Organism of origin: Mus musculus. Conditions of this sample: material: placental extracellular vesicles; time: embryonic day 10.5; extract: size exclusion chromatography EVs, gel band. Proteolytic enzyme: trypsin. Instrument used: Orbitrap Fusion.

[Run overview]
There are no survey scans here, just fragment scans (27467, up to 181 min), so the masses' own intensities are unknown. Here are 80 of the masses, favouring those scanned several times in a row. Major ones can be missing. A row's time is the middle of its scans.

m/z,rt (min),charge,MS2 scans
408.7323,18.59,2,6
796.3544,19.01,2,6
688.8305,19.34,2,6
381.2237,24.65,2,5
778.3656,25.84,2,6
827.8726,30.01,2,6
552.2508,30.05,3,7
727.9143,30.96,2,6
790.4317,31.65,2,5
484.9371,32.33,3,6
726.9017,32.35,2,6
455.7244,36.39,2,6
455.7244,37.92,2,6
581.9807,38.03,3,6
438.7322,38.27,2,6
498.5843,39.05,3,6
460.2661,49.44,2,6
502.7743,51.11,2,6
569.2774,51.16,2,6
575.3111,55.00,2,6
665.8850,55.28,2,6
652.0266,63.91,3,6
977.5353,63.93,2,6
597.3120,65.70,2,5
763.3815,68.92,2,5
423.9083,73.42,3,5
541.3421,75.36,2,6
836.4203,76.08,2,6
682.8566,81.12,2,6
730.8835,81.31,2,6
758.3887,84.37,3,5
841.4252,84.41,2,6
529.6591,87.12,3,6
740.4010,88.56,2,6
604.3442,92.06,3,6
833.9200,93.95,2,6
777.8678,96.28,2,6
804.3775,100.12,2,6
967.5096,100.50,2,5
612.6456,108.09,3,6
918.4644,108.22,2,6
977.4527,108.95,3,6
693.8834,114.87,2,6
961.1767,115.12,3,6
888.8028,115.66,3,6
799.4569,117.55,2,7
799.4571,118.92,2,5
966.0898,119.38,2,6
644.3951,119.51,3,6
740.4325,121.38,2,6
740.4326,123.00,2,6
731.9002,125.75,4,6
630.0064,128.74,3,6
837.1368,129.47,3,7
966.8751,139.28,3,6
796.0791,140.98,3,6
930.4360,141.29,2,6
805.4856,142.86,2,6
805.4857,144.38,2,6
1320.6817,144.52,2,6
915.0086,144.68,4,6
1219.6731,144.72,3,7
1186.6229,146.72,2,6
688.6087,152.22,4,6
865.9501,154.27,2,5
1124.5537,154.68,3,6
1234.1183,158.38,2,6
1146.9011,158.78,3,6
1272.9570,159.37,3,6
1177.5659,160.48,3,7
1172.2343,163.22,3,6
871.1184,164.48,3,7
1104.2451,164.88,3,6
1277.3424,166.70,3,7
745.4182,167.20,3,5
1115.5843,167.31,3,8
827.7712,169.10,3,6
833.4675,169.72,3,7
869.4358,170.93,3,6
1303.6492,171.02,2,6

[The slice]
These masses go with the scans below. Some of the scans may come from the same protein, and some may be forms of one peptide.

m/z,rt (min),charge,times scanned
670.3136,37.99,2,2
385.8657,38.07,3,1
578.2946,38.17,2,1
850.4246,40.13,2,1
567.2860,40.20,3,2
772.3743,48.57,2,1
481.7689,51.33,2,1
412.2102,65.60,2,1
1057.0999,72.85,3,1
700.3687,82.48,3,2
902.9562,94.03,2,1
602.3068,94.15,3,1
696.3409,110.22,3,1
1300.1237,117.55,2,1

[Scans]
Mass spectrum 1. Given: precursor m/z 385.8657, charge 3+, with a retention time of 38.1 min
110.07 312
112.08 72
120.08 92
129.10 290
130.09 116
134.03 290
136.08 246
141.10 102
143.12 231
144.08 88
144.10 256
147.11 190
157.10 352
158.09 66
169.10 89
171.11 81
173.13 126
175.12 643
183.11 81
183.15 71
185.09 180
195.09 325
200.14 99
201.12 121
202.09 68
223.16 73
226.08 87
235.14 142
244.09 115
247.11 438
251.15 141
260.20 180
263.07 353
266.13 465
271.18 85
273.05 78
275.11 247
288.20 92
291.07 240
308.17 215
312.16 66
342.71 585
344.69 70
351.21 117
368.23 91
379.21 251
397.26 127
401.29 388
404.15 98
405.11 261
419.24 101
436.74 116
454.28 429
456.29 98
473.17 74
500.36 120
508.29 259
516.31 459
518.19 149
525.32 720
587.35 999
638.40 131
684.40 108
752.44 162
Peptide call: LC[+58.0055]ENIAGHLK, 90%
Source protein: Catalase (Cat, P24270)
Fragment assignments:
110.07  Imm-H
129.10  y1-H2O
130.09  y1-NH3
147.11  y1
247.11  a2
260.20  y2
266.13  int. AGH
275.11  b2
308.17  int. GHL
379.21  int. IAGH
397.26  y3
404.15  b3
405.11  int. C[+58.0055]EN
454.28  y4
508.29  y5-NH3
518.19  b4
525.32  y5
638.40  y6
752.44  y7
Apparently also in the isolation window: SPADLIR [z=2] - y1 175.12, b2 185.09, y2 288.20, y3 401.29, y4 516.31, y5 587.35, y6 684.40

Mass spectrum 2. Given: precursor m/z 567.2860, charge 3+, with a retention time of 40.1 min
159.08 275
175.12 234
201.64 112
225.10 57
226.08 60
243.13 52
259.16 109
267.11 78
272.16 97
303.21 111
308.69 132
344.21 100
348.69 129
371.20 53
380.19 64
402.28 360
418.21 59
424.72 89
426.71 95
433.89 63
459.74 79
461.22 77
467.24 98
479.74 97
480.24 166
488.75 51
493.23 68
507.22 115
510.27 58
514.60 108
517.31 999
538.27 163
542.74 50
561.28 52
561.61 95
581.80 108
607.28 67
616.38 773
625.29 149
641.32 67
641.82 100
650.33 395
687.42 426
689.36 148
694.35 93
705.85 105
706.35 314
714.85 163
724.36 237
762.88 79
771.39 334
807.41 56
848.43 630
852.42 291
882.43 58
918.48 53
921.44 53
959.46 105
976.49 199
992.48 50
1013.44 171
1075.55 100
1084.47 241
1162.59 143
Peptide call: SALEHSVQC[+58.0055]AVDVKR, 90%
Source protein: Catalase (Cat, P24270)
Fragment assignments:
159.08  b2
175.12  y1
201.64  y3²⁺
225.10  int. HS
243.13  int. LE
259.16  y4²⁺
267.11  int. EH
272.16  b3
303.21  y2
308.69  y5²⁺
344.21  y6²⁺
380.19  int. LEH
402.28  y3
424.72  y7²⁺
426.71  b8²⁺
479.74  y8-H2O²⁺
480.24  y8-NH3²⁺
488.75  y8²⁺
507.22  b9²⁺
514.60  y13³⁺
517.31  y4
538.27  y14³⁺
542.74  b10²⁺
561.28  precursor-H2O³⁺
561.61  precursor-NH3³⁺
581.80  y10²⁺
607.28  b6-H2O
616.38  y5
625.29  b6
641.32  y11-H2O²⁺
641.82  y11-H2O²⁺ 13C
650.33  y11²⁺
687.42  y6
705.85  y12-H2O²⁺
706.35  b7-H2O
714.85  y12²⁺
724.36  b7
762.88  y13-NH3²⁺
771.39  y13²⁺
848.43  y7
852.42  b8
959.46  y8-NH3
976.49  y8
1013.44  b9
1075.55  y9
1084.47  b10
1162.59  y10

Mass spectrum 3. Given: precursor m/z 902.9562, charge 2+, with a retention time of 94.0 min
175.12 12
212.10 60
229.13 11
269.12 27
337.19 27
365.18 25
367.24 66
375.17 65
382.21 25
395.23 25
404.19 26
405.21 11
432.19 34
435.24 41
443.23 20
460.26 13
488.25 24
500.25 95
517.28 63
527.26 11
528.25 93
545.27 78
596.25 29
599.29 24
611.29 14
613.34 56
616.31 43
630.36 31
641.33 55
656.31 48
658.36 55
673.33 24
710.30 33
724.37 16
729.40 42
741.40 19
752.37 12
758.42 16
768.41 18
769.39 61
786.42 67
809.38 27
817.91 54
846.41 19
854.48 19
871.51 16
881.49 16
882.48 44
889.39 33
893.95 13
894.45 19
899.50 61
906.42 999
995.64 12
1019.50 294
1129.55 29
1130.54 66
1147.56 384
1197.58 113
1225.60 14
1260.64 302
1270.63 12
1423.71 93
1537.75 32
Peptide call: LGPNYLQIPVNC[+58.0055]PYR, 90%
Source protein: Catalase (Cat, P24270)
Fragment assignments:
175.12  y1
212.10  int. PN
269.12  int. GPN
365.18  b4-NH3
375.17  int. PNY
382.21  b4
405.21  int. YLQ
432.19  int. GPNY
435.24  y3
488.25  int. PNYL
517.28  a5
527.26  b5-H2O
528.25  b5-NH3
545.27  b5
596.25  y4
616.31  int. PNYLQ
630.36  a6
641.33  b6-NH3
658.36  b6
710.30  y5
729.40  int. PNYLQI
758.42  a7
768.41  b7-H2O
786.42  b7
817.91  y13²⁺
846.41  y14²⁺
871.51  a8
881.49  b8-H2O
882.48  b8-NH3
889.39  y7-NH3
893.95  precursor-H2O²⁺
894.45  precursor-NH3²⁺
899.50  b8
906.42  y7
1019.50  y8
1130.54  y9-NH3
1147.56  y9
1260.64  y10
1423.71  y11
1537.75  y12

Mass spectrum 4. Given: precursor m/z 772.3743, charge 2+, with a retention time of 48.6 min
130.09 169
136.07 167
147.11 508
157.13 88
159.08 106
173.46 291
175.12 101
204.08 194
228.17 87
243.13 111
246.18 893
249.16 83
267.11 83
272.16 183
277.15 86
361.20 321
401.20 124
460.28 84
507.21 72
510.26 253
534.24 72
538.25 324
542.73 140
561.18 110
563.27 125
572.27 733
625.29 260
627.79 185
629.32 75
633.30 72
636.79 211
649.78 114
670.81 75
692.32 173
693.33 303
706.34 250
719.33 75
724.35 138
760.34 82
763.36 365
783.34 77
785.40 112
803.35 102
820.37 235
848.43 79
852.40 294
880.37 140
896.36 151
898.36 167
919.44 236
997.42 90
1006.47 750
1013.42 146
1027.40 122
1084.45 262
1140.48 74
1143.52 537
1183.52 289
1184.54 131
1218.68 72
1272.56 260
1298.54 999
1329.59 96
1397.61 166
Compared with scan 2, the neutral mass is about 156.10 Da lighter. Recurring here: scan 2's b3, b6, b7, b8, b9, b9²⁺, b10 and b10²⁺. Shifted by that mass: that scan's y2 to 147.11 (y1 here), y3 to 246.18 (y2 here), y4 to 361.20 (y3 here), y5 to 460.28 (y4 here), y7 to 692.32 (y6 here).
Peptide call: SALEHSVQC[+58.0055]AVDVK, 90%
Source protein: Catalase (Cat, P24270)
Fragment assignments:
130.09  y1-NH3
147.11  y1
159.08  b2
228.17  y2-H2O
243.13  int. LE
246.18  y2
267.11  int. EH
272.16  b3
361.20  y3
401.20  b4
460.28  y4
507.21  b9²⁺
510.26  a5
538.25  b5
542.73  b10²⁺
563.27  y10-H2O²⁺
572.27  y10²⁺
625.29  b6
627.79  y11-H2O²⁺
636.79  y11²⁺
649.78  b12²⁺
692.32  y6
693.33  y12²⁺
706.34  b7-H2O
724.35  b7
763.36  precursor-H2O²⁺
803.35  y7-NH3
820.37  y7
852.40  b8
919.44  y8
1006.47  y9
1013.42  b9
1084.45  b10
1143.52  y10
1183.52  b11
1272.56  y11
1298.54  b12
1397.61  b13

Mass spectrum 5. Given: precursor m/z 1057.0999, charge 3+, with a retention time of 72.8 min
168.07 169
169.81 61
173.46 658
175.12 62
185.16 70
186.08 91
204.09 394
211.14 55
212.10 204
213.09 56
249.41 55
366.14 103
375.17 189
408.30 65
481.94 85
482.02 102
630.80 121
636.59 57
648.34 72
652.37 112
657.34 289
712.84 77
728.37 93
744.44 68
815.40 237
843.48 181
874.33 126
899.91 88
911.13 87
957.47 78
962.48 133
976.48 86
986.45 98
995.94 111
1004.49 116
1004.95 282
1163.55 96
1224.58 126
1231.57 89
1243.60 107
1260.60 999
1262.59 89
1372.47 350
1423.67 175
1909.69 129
Peptide call: DGPMC[+58.0055]MHDNQGGAPNYYPNSFSAPEQQR, 90%
Source protein: Catalase (Cat, P24270)
Fragment assignments:
175.12  y1
375.17  int. PNY
630.80  y11²⁺
657.34  y5
728.37  y6
815.40  y7
962.48  y8
1163.55  y10
1243.60  y11-NH3
1260.60  y11
1372.47  b13
1423.67  y12
1909.69  b17

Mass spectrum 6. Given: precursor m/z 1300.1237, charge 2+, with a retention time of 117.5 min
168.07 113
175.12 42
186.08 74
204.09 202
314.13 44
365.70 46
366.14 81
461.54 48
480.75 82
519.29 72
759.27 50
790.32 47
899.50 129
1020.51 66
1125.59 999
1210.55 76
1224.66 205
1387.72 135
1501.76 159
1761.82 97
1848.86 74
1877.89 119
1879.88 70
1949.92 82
Peptide call: VC[+58.0055]LYLTSC[+58.0055]VNYVPEPENSALLR, 90%
Source protein: 26S proteasome non-ATPase regulatory subunit 2 (Psmd2, Q8VDM4)
Fragment assignments:
175.12  y1
899.50  y8
1125.59  y10
1224.66  y11
1387.72  y12
1501.76  y13
1761.82  y15
1848.86  y16
1949.92  y17

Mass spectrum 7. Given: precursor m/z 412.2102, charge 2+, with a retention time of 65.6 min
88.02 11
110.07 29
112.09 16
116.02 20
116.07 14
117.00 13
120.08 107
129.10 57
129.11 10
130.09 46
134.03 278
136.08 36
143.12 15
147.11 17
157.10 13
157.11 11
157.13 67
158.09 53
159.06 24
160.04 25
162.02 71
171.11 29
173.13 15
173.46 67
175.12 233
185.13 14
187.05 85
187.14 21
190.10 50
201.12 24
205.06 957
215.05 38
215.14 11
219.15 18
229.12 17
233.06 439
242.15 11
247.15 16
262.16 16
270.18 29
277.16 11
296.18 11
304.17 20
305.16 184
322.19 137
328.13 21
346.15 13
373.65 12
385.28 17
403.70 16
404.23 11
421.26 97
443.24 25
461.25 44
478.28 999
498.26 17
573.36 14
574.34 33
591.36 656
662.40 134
Peptide call: C[+58.0055]ALGVFR, 90%
Source protein: 26S proteasome non-ATPase regulatory subunit 2 (Psmd2, Q8VDM4)
Fragment assignments:
112.09  Imm-R-NH3
120.08  Imm-F
129.10  int. GV-CO
129.11  Imm-R
134.03  a1
143.12  int. LG-CO
157.10  int. GV
157.11  y1-H2O
157.13  int. AL-CO
158.09  y1-NH3
171.11  int. LG
175.12  y1
185.13  int. AL
205.06  a2
215.05  b2-H2O
219.15  int. VF-CO
233.06  b2
242.15  int. ALG
247.15  int. VF
270.18  int. LGV
296.18  y5²⁺
304.17  int. GVF
305.16  y2-NH3
322.19  y2
328.13  b3-H2O
346.15  b3
403.70  precursor-NH3²⁺
404.23  y3-NH3
421.26  y3
461.25  y4-NH3
478.28  y4
574.34  y5-NH3
591.36  y5
662.40  y6

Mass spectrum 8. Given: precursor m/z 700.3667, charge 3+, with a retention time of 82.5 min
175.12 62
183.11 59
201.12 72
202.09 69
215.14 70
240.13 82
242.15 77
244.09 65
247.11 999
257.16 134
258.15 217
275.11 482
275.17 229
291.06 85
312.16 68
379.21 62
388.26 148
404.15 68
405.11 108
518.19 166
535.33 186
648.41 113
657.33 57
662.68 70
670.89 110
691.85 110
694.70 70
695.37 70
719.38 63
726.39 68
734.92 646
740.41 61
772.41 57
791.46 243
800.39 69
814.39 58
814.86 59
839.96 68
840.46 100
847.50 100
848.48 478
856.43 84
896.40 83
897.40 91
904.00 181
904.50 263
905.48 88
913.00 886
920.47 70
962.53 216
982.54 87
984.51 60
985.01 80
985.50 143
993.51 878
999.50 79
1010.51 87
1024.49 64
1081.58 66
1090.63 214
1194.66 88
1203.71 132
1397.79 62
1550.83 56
Relative to scan 1, the neutral mass is about 943.50 Da heavier. Recurring here: scan 1's b2, b3 and b4. Shifted by that mass: scan 1's y1 to 1090.63 (y9 here), y2 to 1203.71 (y10 here), y4 to 1397.79 (y12 here).
Peptide call: LC[+58.0055]ENIAGHLKDAQLFIQK, 90%
Source protein: Catalase (Cat, P24270)
Fragment assignments:
242.15  int. QL
244.09  int. EN
247.11  a2
257.16  y2-H2O
258.15  y2-NH3
275.11  b2
275.17  y2
291.06  int. C[+58.0055]E
379.21  int. IAGH
388.26  y3
404.15  b3
405.11  int. C[+58.0055]EN
518.19  b4
535.33  y4
648.41  y5
662.68  y17³⁺
670.89  y11²⁺
694.70  precursor-NH3³⁺
734.92  y13²⁺
791.46  y14²⁺
847.50  y7
848.48  y15²⁺
856.43  b15²⁺
896.40  b8
897.40  b8 13C
904.50  y16-NH3²⁺
962.53  y8
984.51  y17-H2O²⁺
985.01  y17-NH3²⁺
985.50  y17-NH3²⁺ 13C
993.51  y17²⁺
1090.63  y9
1203.71  y10
1397.79  y12

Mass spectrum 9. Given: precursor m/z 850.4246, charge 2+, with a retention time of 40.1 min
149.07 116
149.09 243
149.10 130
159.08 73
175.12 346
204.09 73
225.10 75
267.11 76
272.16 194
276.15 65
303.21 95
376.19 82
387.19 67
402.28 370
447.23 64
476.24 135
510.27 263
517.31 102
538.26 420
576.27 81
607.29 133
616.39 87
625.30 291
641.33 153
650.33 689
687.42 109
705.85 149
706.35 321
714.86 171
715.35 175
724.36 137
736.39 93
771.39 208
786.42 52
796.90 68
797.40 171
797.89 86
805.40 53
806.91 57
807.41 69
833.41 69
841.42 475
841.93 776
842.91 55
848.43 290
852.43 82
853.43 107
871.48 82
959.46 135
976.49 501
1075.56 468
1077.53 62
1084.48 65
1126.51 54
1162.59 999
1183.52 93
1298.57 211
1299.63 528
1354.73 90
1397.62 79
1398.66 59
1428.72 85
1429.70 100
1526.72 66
The same neutral mass as scan 2, at another charge and at about the same time. Shared peaks include scan 2's y6, y7, y8, y9, y10, y11²⁺, y12²⁺ and y13²⁺.
Peptide call: SALEHSVQC[+58.0055]AVDVKR, 90%
Source protein: Catalase (Cat, P24270)
Fragment assignments:
159.08  b2
175.12  y1
225.10  int. HS
267.11  int. EH
272.16  b3
303.21  y2
402.28  y3
510.27  a5
517.31  y4
538.26  b5
607.29  b6-H2O
616.39  y5
625.30  b6
641.33  y11-H2O²⁺
650.33  y11²⁺
687.42  y6
705.85  y12-H2O²⁺
706.35  b7-H2O
714.86  y12²⁺
715.35  y12²⁺ 13C
724.36  b7
771.39  y13²⁺
806.91  y14²⁺
807.41  y14²⁺ 13C
841.42  precursor-H2O²⁺
841.93  precursor-NH3²⁺
848.43  y7
852.43  b8
959.46  y8-NH3
976.49  y8
1075.56  y9
1084.48  b10
1162.59  y10
1298.57  b12

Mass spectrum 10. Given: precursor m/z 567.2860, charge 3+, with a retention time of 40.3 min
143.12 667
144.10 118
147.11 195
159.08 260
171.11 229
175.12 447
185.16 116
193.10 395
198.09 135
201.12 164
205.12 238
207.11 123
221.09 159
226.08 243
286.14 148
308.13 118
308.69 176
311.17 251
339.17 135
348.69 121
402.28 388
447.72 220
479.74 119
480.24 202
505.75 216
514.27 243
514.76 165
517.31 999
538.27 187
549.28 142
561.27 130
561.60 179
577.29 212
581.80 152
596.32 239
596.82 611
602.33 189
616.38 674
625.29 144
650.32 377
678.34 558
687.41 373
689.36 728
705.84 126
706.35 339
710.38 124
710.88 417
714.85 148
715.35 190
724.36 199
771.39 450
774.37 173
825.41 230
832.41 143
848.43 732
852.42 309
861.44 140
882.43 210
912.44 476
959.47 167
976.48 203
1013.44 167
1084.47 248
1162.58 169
The same precursor as scan 2 and at about the same time. Shared peaks include that scan's y7, y8, y10, y10²⁺, y11²⁺, y12²⁺, y13²⁺ and y14³⁺.
Peptide call: SALEHSVQC[+58.0055]AVDVKR, 90%
Source protein: Catalase (Cat, P24270)
Fragment assignments:
143.12  int. AV-CO
159.08  b2
171.11  int. AV
175.12  y1
286.14  int. AVD
308.69  y5²⁺
402.28  y3
479.74  y8-H2O²⁺
480.24  y8-NH3²⁺
517.31  y4
538.27  y14³⁺
561.60  precursor-NH3³⁺
581.80  y10²⁺
616.38  y5
625.29  b6
650.32  y11²⁺
687.41  y6
705.84  y12-H2O²⁺
706.35  b7-H2O
714.85  y12²⁺
715.35  y12²⁺ 13C
724.36  b7
771.39  y13²⁺
848.43  y7
852.42  b8
959.47  y8-NH3
976.48  y8
1013.44  b9
1084.47  b10
1162.58  y10

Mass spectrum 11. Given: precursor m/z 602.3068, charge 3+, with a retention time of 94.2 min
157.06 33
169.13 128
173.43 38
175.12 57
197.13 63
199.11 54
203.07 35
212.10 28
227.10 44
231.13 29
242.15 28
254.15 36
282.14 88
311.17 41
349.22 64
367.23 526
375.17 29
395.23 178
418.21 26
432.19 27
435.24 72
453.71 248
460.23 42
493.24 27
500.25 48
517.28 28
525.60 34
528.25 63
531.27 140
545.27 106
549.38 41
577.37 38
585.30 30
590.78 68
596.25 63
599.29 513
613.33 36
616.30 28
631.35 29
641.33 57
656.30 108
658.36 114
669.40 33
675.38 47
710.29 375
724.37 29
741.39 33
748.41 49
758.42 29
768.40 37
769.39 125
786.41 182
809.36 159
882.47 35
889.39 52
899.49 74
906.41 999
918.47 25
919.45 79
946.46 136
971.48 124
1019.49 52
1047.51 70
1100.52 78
Same neutral mass as scan 3, at another charge and at about the same time. The peaks in common include that scan's b7, b8, y1, y3, y4, y5, y7 and y8.
Peptide call: LGPNYLQIPVNC[+58.0055]PYR, 90%
Source protein: Catalase (Cat, P24270)
Fragment assignments:
169.13  int. PV-CO
175.12  y1
197.13  int. PV
212.10  int. PN
242.15  int. LQ
311.17  int. PVN
375.17  int. PNY
418.21  y3-NH3
432.19  int. GPNY
435.24  y3
453.71  y7²⁺
517.28  a5
528.25  b5-NH3
545.27  b5
596.25  y4
616.30  int. PNYLQ
641.33  b6-NH3
658.36  b6
710.29  y5
758.42  a7
768.40  b7-H2O
786.41  b7
809.36  y6
882.47  b8-NH3
889.39  y7-NH3
899.49  b8
906.41  y7
1019.49  y8

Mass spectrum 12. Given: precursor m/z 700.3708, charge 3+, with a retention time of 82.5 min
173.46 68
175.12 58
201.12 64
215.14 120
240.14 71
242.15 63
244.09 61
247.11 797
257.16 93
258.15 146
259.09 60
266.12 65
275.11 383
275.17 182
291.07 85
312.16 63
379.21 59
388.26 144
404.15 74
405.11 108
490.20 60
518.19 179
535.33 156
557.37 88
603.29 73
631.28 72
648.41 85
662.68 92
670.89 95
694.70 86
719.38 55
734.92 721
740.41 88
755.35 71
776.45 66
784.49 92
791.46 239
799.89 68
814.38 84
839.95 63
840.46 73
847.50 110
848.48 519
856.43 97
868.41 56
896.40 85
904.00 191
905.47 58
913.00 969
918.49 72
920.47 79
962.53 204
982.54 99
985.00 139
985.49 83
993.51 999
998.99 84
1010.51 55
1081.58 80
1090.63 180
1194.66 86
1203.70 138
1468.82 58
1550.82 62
The same precursor as scan 8 and at about the same time. Shared peaks include scan 8's y9, y10, y11²⁺, y13²⁺, y14²⁺, y15²⁺, y17²⁺ and y17³⁺.
Peptide call: LC[+58.0055]ENIAGHLKDAQLFIQK, 90%
Source protein: Catalase (Cat, P24270)
Fragment assignments:
242.15  int. QL
244.09  int. EN
247.11  a2
257.16  y2-H2O
258.15  y2-NH3
266.12  int. AGH
275.11  b2
275.17  y2
291.07  int. C[+58.0055]E
379.21  int. IAGH
388.26  y3
404.15  b3
405.11  int. C[+58.0055]EN
490.20  a4
518.19  b4
535.33  y4
631.28  b5
648.41  y5
662.68  y17³⁺
670.89  y11²⁺
694.70  precursor-NH3³⁺
734.92  y13²⁺
791.46  y14²⁺
847.50  y7
848.48  y15²⁺
856.43  b15²⁺
896.40  b8
962.53  y8
985.00  y17-NH3²⁺
985.49  y17-NH3²⁺ 13C
993.51  y17²⁺
1090.63  y9
1203.70  y10
1468.82  y13

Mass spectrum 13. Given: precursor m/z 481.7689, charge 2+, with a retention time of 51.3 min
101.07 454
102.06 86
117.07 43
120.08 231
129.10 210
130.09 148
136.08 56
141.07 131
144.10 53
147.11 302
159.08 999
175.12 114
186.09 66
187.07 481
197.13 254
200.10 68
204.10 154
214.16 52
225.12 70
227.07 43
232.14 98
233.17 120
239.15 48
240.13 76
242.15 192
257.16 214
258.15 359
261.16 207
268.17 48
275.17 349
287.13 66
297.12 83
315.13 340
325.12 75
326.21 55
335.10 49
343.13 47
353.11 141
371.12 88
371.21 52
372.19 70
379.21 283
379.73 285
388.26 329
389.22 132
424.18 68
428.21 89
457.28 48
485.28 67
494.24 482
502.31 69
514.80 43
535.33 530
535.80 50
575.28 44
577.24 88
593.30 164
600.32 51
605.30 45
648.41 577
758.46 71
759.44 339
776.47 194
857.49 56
Against scan 8, this peptide measures about 1136.56 Da lighter. The peaks in common include that scan's y2, y3, y4 and y5.
Peptide call: DAQLFIQK, 99%
Source protein: Catalase (Cat, P24270)
Fragment assignments:
101.07  Imm-Q
120.08  Imm-F
129.10  y1-H2O
130.09  y1-NH3
147.11  y1
159.08  a2
187.07  b2
200.10  int. AQ
214.16  int. QL-CO
233.17  int. LF-CO
242.15  int. QL
257.16  y2-H2O
258.15  y2-NH3
261.16  int. LF
268.17  y4²⁺
275.17  y2
297.12  b3-H2O
315.13  b3
388.26  y3
389.22  int. QLF
428.21  b4
502.31  int. QLFI
535.33  y4
575.28  b5
648.41  y5
759.44  y6-NH3
776.47  y6

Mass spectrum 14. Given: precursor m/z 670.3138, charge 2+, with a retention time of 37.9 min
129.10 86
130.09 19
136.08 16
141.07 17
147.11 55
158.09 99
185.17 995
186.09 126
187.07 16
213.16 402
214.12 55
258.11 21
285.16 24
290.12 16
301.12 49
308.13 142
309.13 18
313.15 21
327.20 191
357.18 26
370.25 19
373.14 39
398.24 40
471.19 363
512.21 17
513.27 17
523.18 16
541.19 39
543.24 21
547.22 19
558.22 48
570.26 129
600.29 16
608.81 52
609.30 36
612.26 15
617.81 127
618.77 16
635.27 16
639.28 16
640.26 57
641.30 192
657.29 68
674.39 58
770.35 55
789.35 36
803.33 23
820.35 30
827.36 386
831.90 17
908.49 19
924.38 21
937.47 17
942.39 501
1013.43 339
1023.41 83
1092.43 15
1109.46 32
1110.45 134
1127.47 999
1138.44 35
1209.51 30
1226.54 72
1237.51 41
Peptide call: LVNADGEAVYC[+58.0055]K, 90%
Source protein: Catalase (Cat, P24270)
Fragment assignments:
129.10  y1-H2O
130.09  y1-NH3
136.08  Imm-Y
147.11  y1
158.09  int. NA-CO
185.17  a2
186.09  int. NA
187.07  int. AD
213.16  b2
214.12  int. VN
258.11  int. GEA
285.16  int. VNA
290.12  y2-H2O
301.12  int. NAD
308.13  y2
309.13  y2 13C
327.20  b3
357.18  int. GEAV
370.25  a4
373.14  int. ADGE
398.24  b4
471.19  y3
513.27  b5
570.26  y4
641.30  y5
827.36  y7
924.38  y8-H2O
942.39  y8
1013.43  y9
1109.46  y10-H2O
1110.45  y10-NH3
1127.47  y10
1209.51  y11-NH3
1226.54  y11

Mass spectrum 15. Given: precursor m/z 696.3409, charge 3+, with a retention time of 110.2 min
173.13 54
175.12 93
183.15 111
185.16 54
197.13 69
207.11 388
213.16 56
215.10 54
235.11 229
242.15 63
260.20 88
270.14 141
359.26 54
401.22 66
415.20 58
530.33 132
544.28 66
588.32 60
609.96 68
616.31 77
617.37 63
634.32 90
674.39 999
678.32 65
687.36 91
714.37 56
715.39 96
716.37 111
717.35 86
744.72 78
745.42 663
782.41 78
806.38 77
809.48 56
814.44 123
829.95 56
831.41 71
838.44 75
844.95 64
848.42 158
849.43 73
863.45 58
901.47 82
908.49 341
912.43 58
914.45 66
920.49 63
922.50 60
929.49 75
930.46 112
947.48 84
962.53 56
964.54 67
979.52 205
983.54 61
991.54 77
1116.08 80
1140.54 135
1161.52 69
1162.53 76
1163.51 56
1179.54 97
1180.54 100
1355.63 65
Peptide call: SFANTLVDVC[+58.0055]AYAGSGNVLK, 90%
Source protein: 26S proteasome non-ATPase regulatory subunit 2 (Psmd2, Q8VDM4)
Fragment assignments:
185.16  int. LV-CO
207.11  a2
213.16  int. LV
215.10  int. VD
235.11  b2
260.20  y2
359.26  y3
530.33  y5
616.31  b6-H2O
617.37  y6
634.32  b6
674.39  y7
716.37  b7-NH3
745.42  y8
848.42  b8
849.43  b8 13C
908.49  y9
929.49  b9-H2O
930.46  b9-NH3
947.48  b9
979.52  y10
1140.54  y11
1161.52  b11-H2O
1162.53  b11-H2O 13C
1179.54  b11
1180.54  b11 13C

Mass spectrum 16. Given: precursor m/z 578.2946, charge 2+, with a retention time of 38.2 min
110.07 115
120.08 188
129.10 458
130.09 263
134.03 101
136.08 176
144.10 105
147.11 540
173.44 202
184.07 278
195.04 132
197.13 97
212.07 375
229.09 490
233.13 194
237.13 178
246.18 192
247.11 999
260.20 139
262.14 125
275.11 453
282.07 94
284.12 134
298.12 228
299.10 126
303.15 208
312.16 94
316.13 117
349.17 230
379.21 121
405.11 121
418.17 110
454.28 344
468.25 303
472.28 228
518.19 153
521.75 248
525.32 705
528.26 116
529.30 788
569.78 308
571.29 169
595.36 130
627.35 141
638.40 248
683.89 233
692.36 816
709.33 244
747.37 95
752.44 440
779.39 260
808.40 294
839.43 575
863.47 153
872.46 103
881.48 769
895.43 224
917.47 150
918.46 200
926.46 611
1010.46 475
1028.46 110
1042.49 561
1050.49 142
Same neutral mass as scan 1, in a different charge state and at about the same time. The peaks in common include that scan's b2, b4, y1, y2, y4, y5, y6 and y7.
Peptide call: LC[+58.0055]ENIAGHLK, 90%
Source protein: Catalase (Cat, P24270)
Fragment assignments:
110.07  Imm-H
129.10  y1-H2O
130.09  y1-NH3
147.11  y1
247.11  a2
260.20  y2
275.11  b2
379.21  int. IAGH
405.11  int. C[+58.0055]EN
454.28  y4
518.19  b4
521.75  y9²⁺
525.32  y5
569.78  precursor-NH3²⁺
638.40  y6
752.44  y7
863.47  y8-H2O
881.48  y8
1042.49  y9
Apparently also in the isolation window: NNSFYGPEVK [z=2] - b2 229.09, y2 246.18, b3 316.13, y4 472.28, y5 529.30, y6 692.36, y7 839.43, y8 926.46

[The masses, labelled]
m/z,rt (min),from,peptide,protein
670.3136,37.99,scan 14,LVNADGEAVYC[+58.0055]K,Cat
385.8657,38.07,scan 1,LC[+58.0055]ENIAGHLK,Cat
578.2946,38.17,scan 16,LC[+58.0055]ENIAGHLK,Cat
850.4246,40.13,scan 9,SALEHSVQC[+58.0055]AVDVKR,Cat
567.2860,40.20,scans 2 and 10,SALEHSVQC[+58.0055]AVDVKR,Cat
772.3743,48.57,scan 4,SALEHSVQC[+58.0055]AVDVK,Cat
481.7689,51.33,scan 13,DAQLFIQK,Cat
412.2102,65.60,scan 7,C[+58.0055]ALGVFR,Psmd2
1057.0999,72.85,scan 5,DGPMC[+58.0055]MHDNQGGAPNYYPNSFSAPEQQR,Cat
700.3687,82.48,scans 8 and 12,LC[+58.0055]ENIAGHLKDAQLFIQK,Cat
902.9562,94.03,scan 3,LGPNYLQIPVNC[+58.0055]PYR,Cat
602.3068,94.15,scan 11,LGPNYLQIPVNC[+58.0055]PYR,Cat
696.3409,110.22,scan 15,SFANTLVDVC[+58.0055]AYAGSGNVLK,Psmd2
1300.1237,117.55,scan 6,VC[+58.0055]LYLTSC[+58.0055]VNYVPEPENSALLR,Psmd2

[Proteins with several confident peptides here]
- Scans 1, 2, 3, 4, 5, 8, 9, 10, 11, 12, 13, 14 and 16: 8 peptides of Catalase (Cat, P24270). These scans cover residues 222-233, 366-380, 389-431 and 459-476 of its 527 residues.
- Scans 6, 7 and 15: 3 peptides of 26S proteasome non-ATPase regulatory subunit 2 (Psmd2, Q8VDM4). These scans cover residues 229-257 and 589-608 of its 908 residues.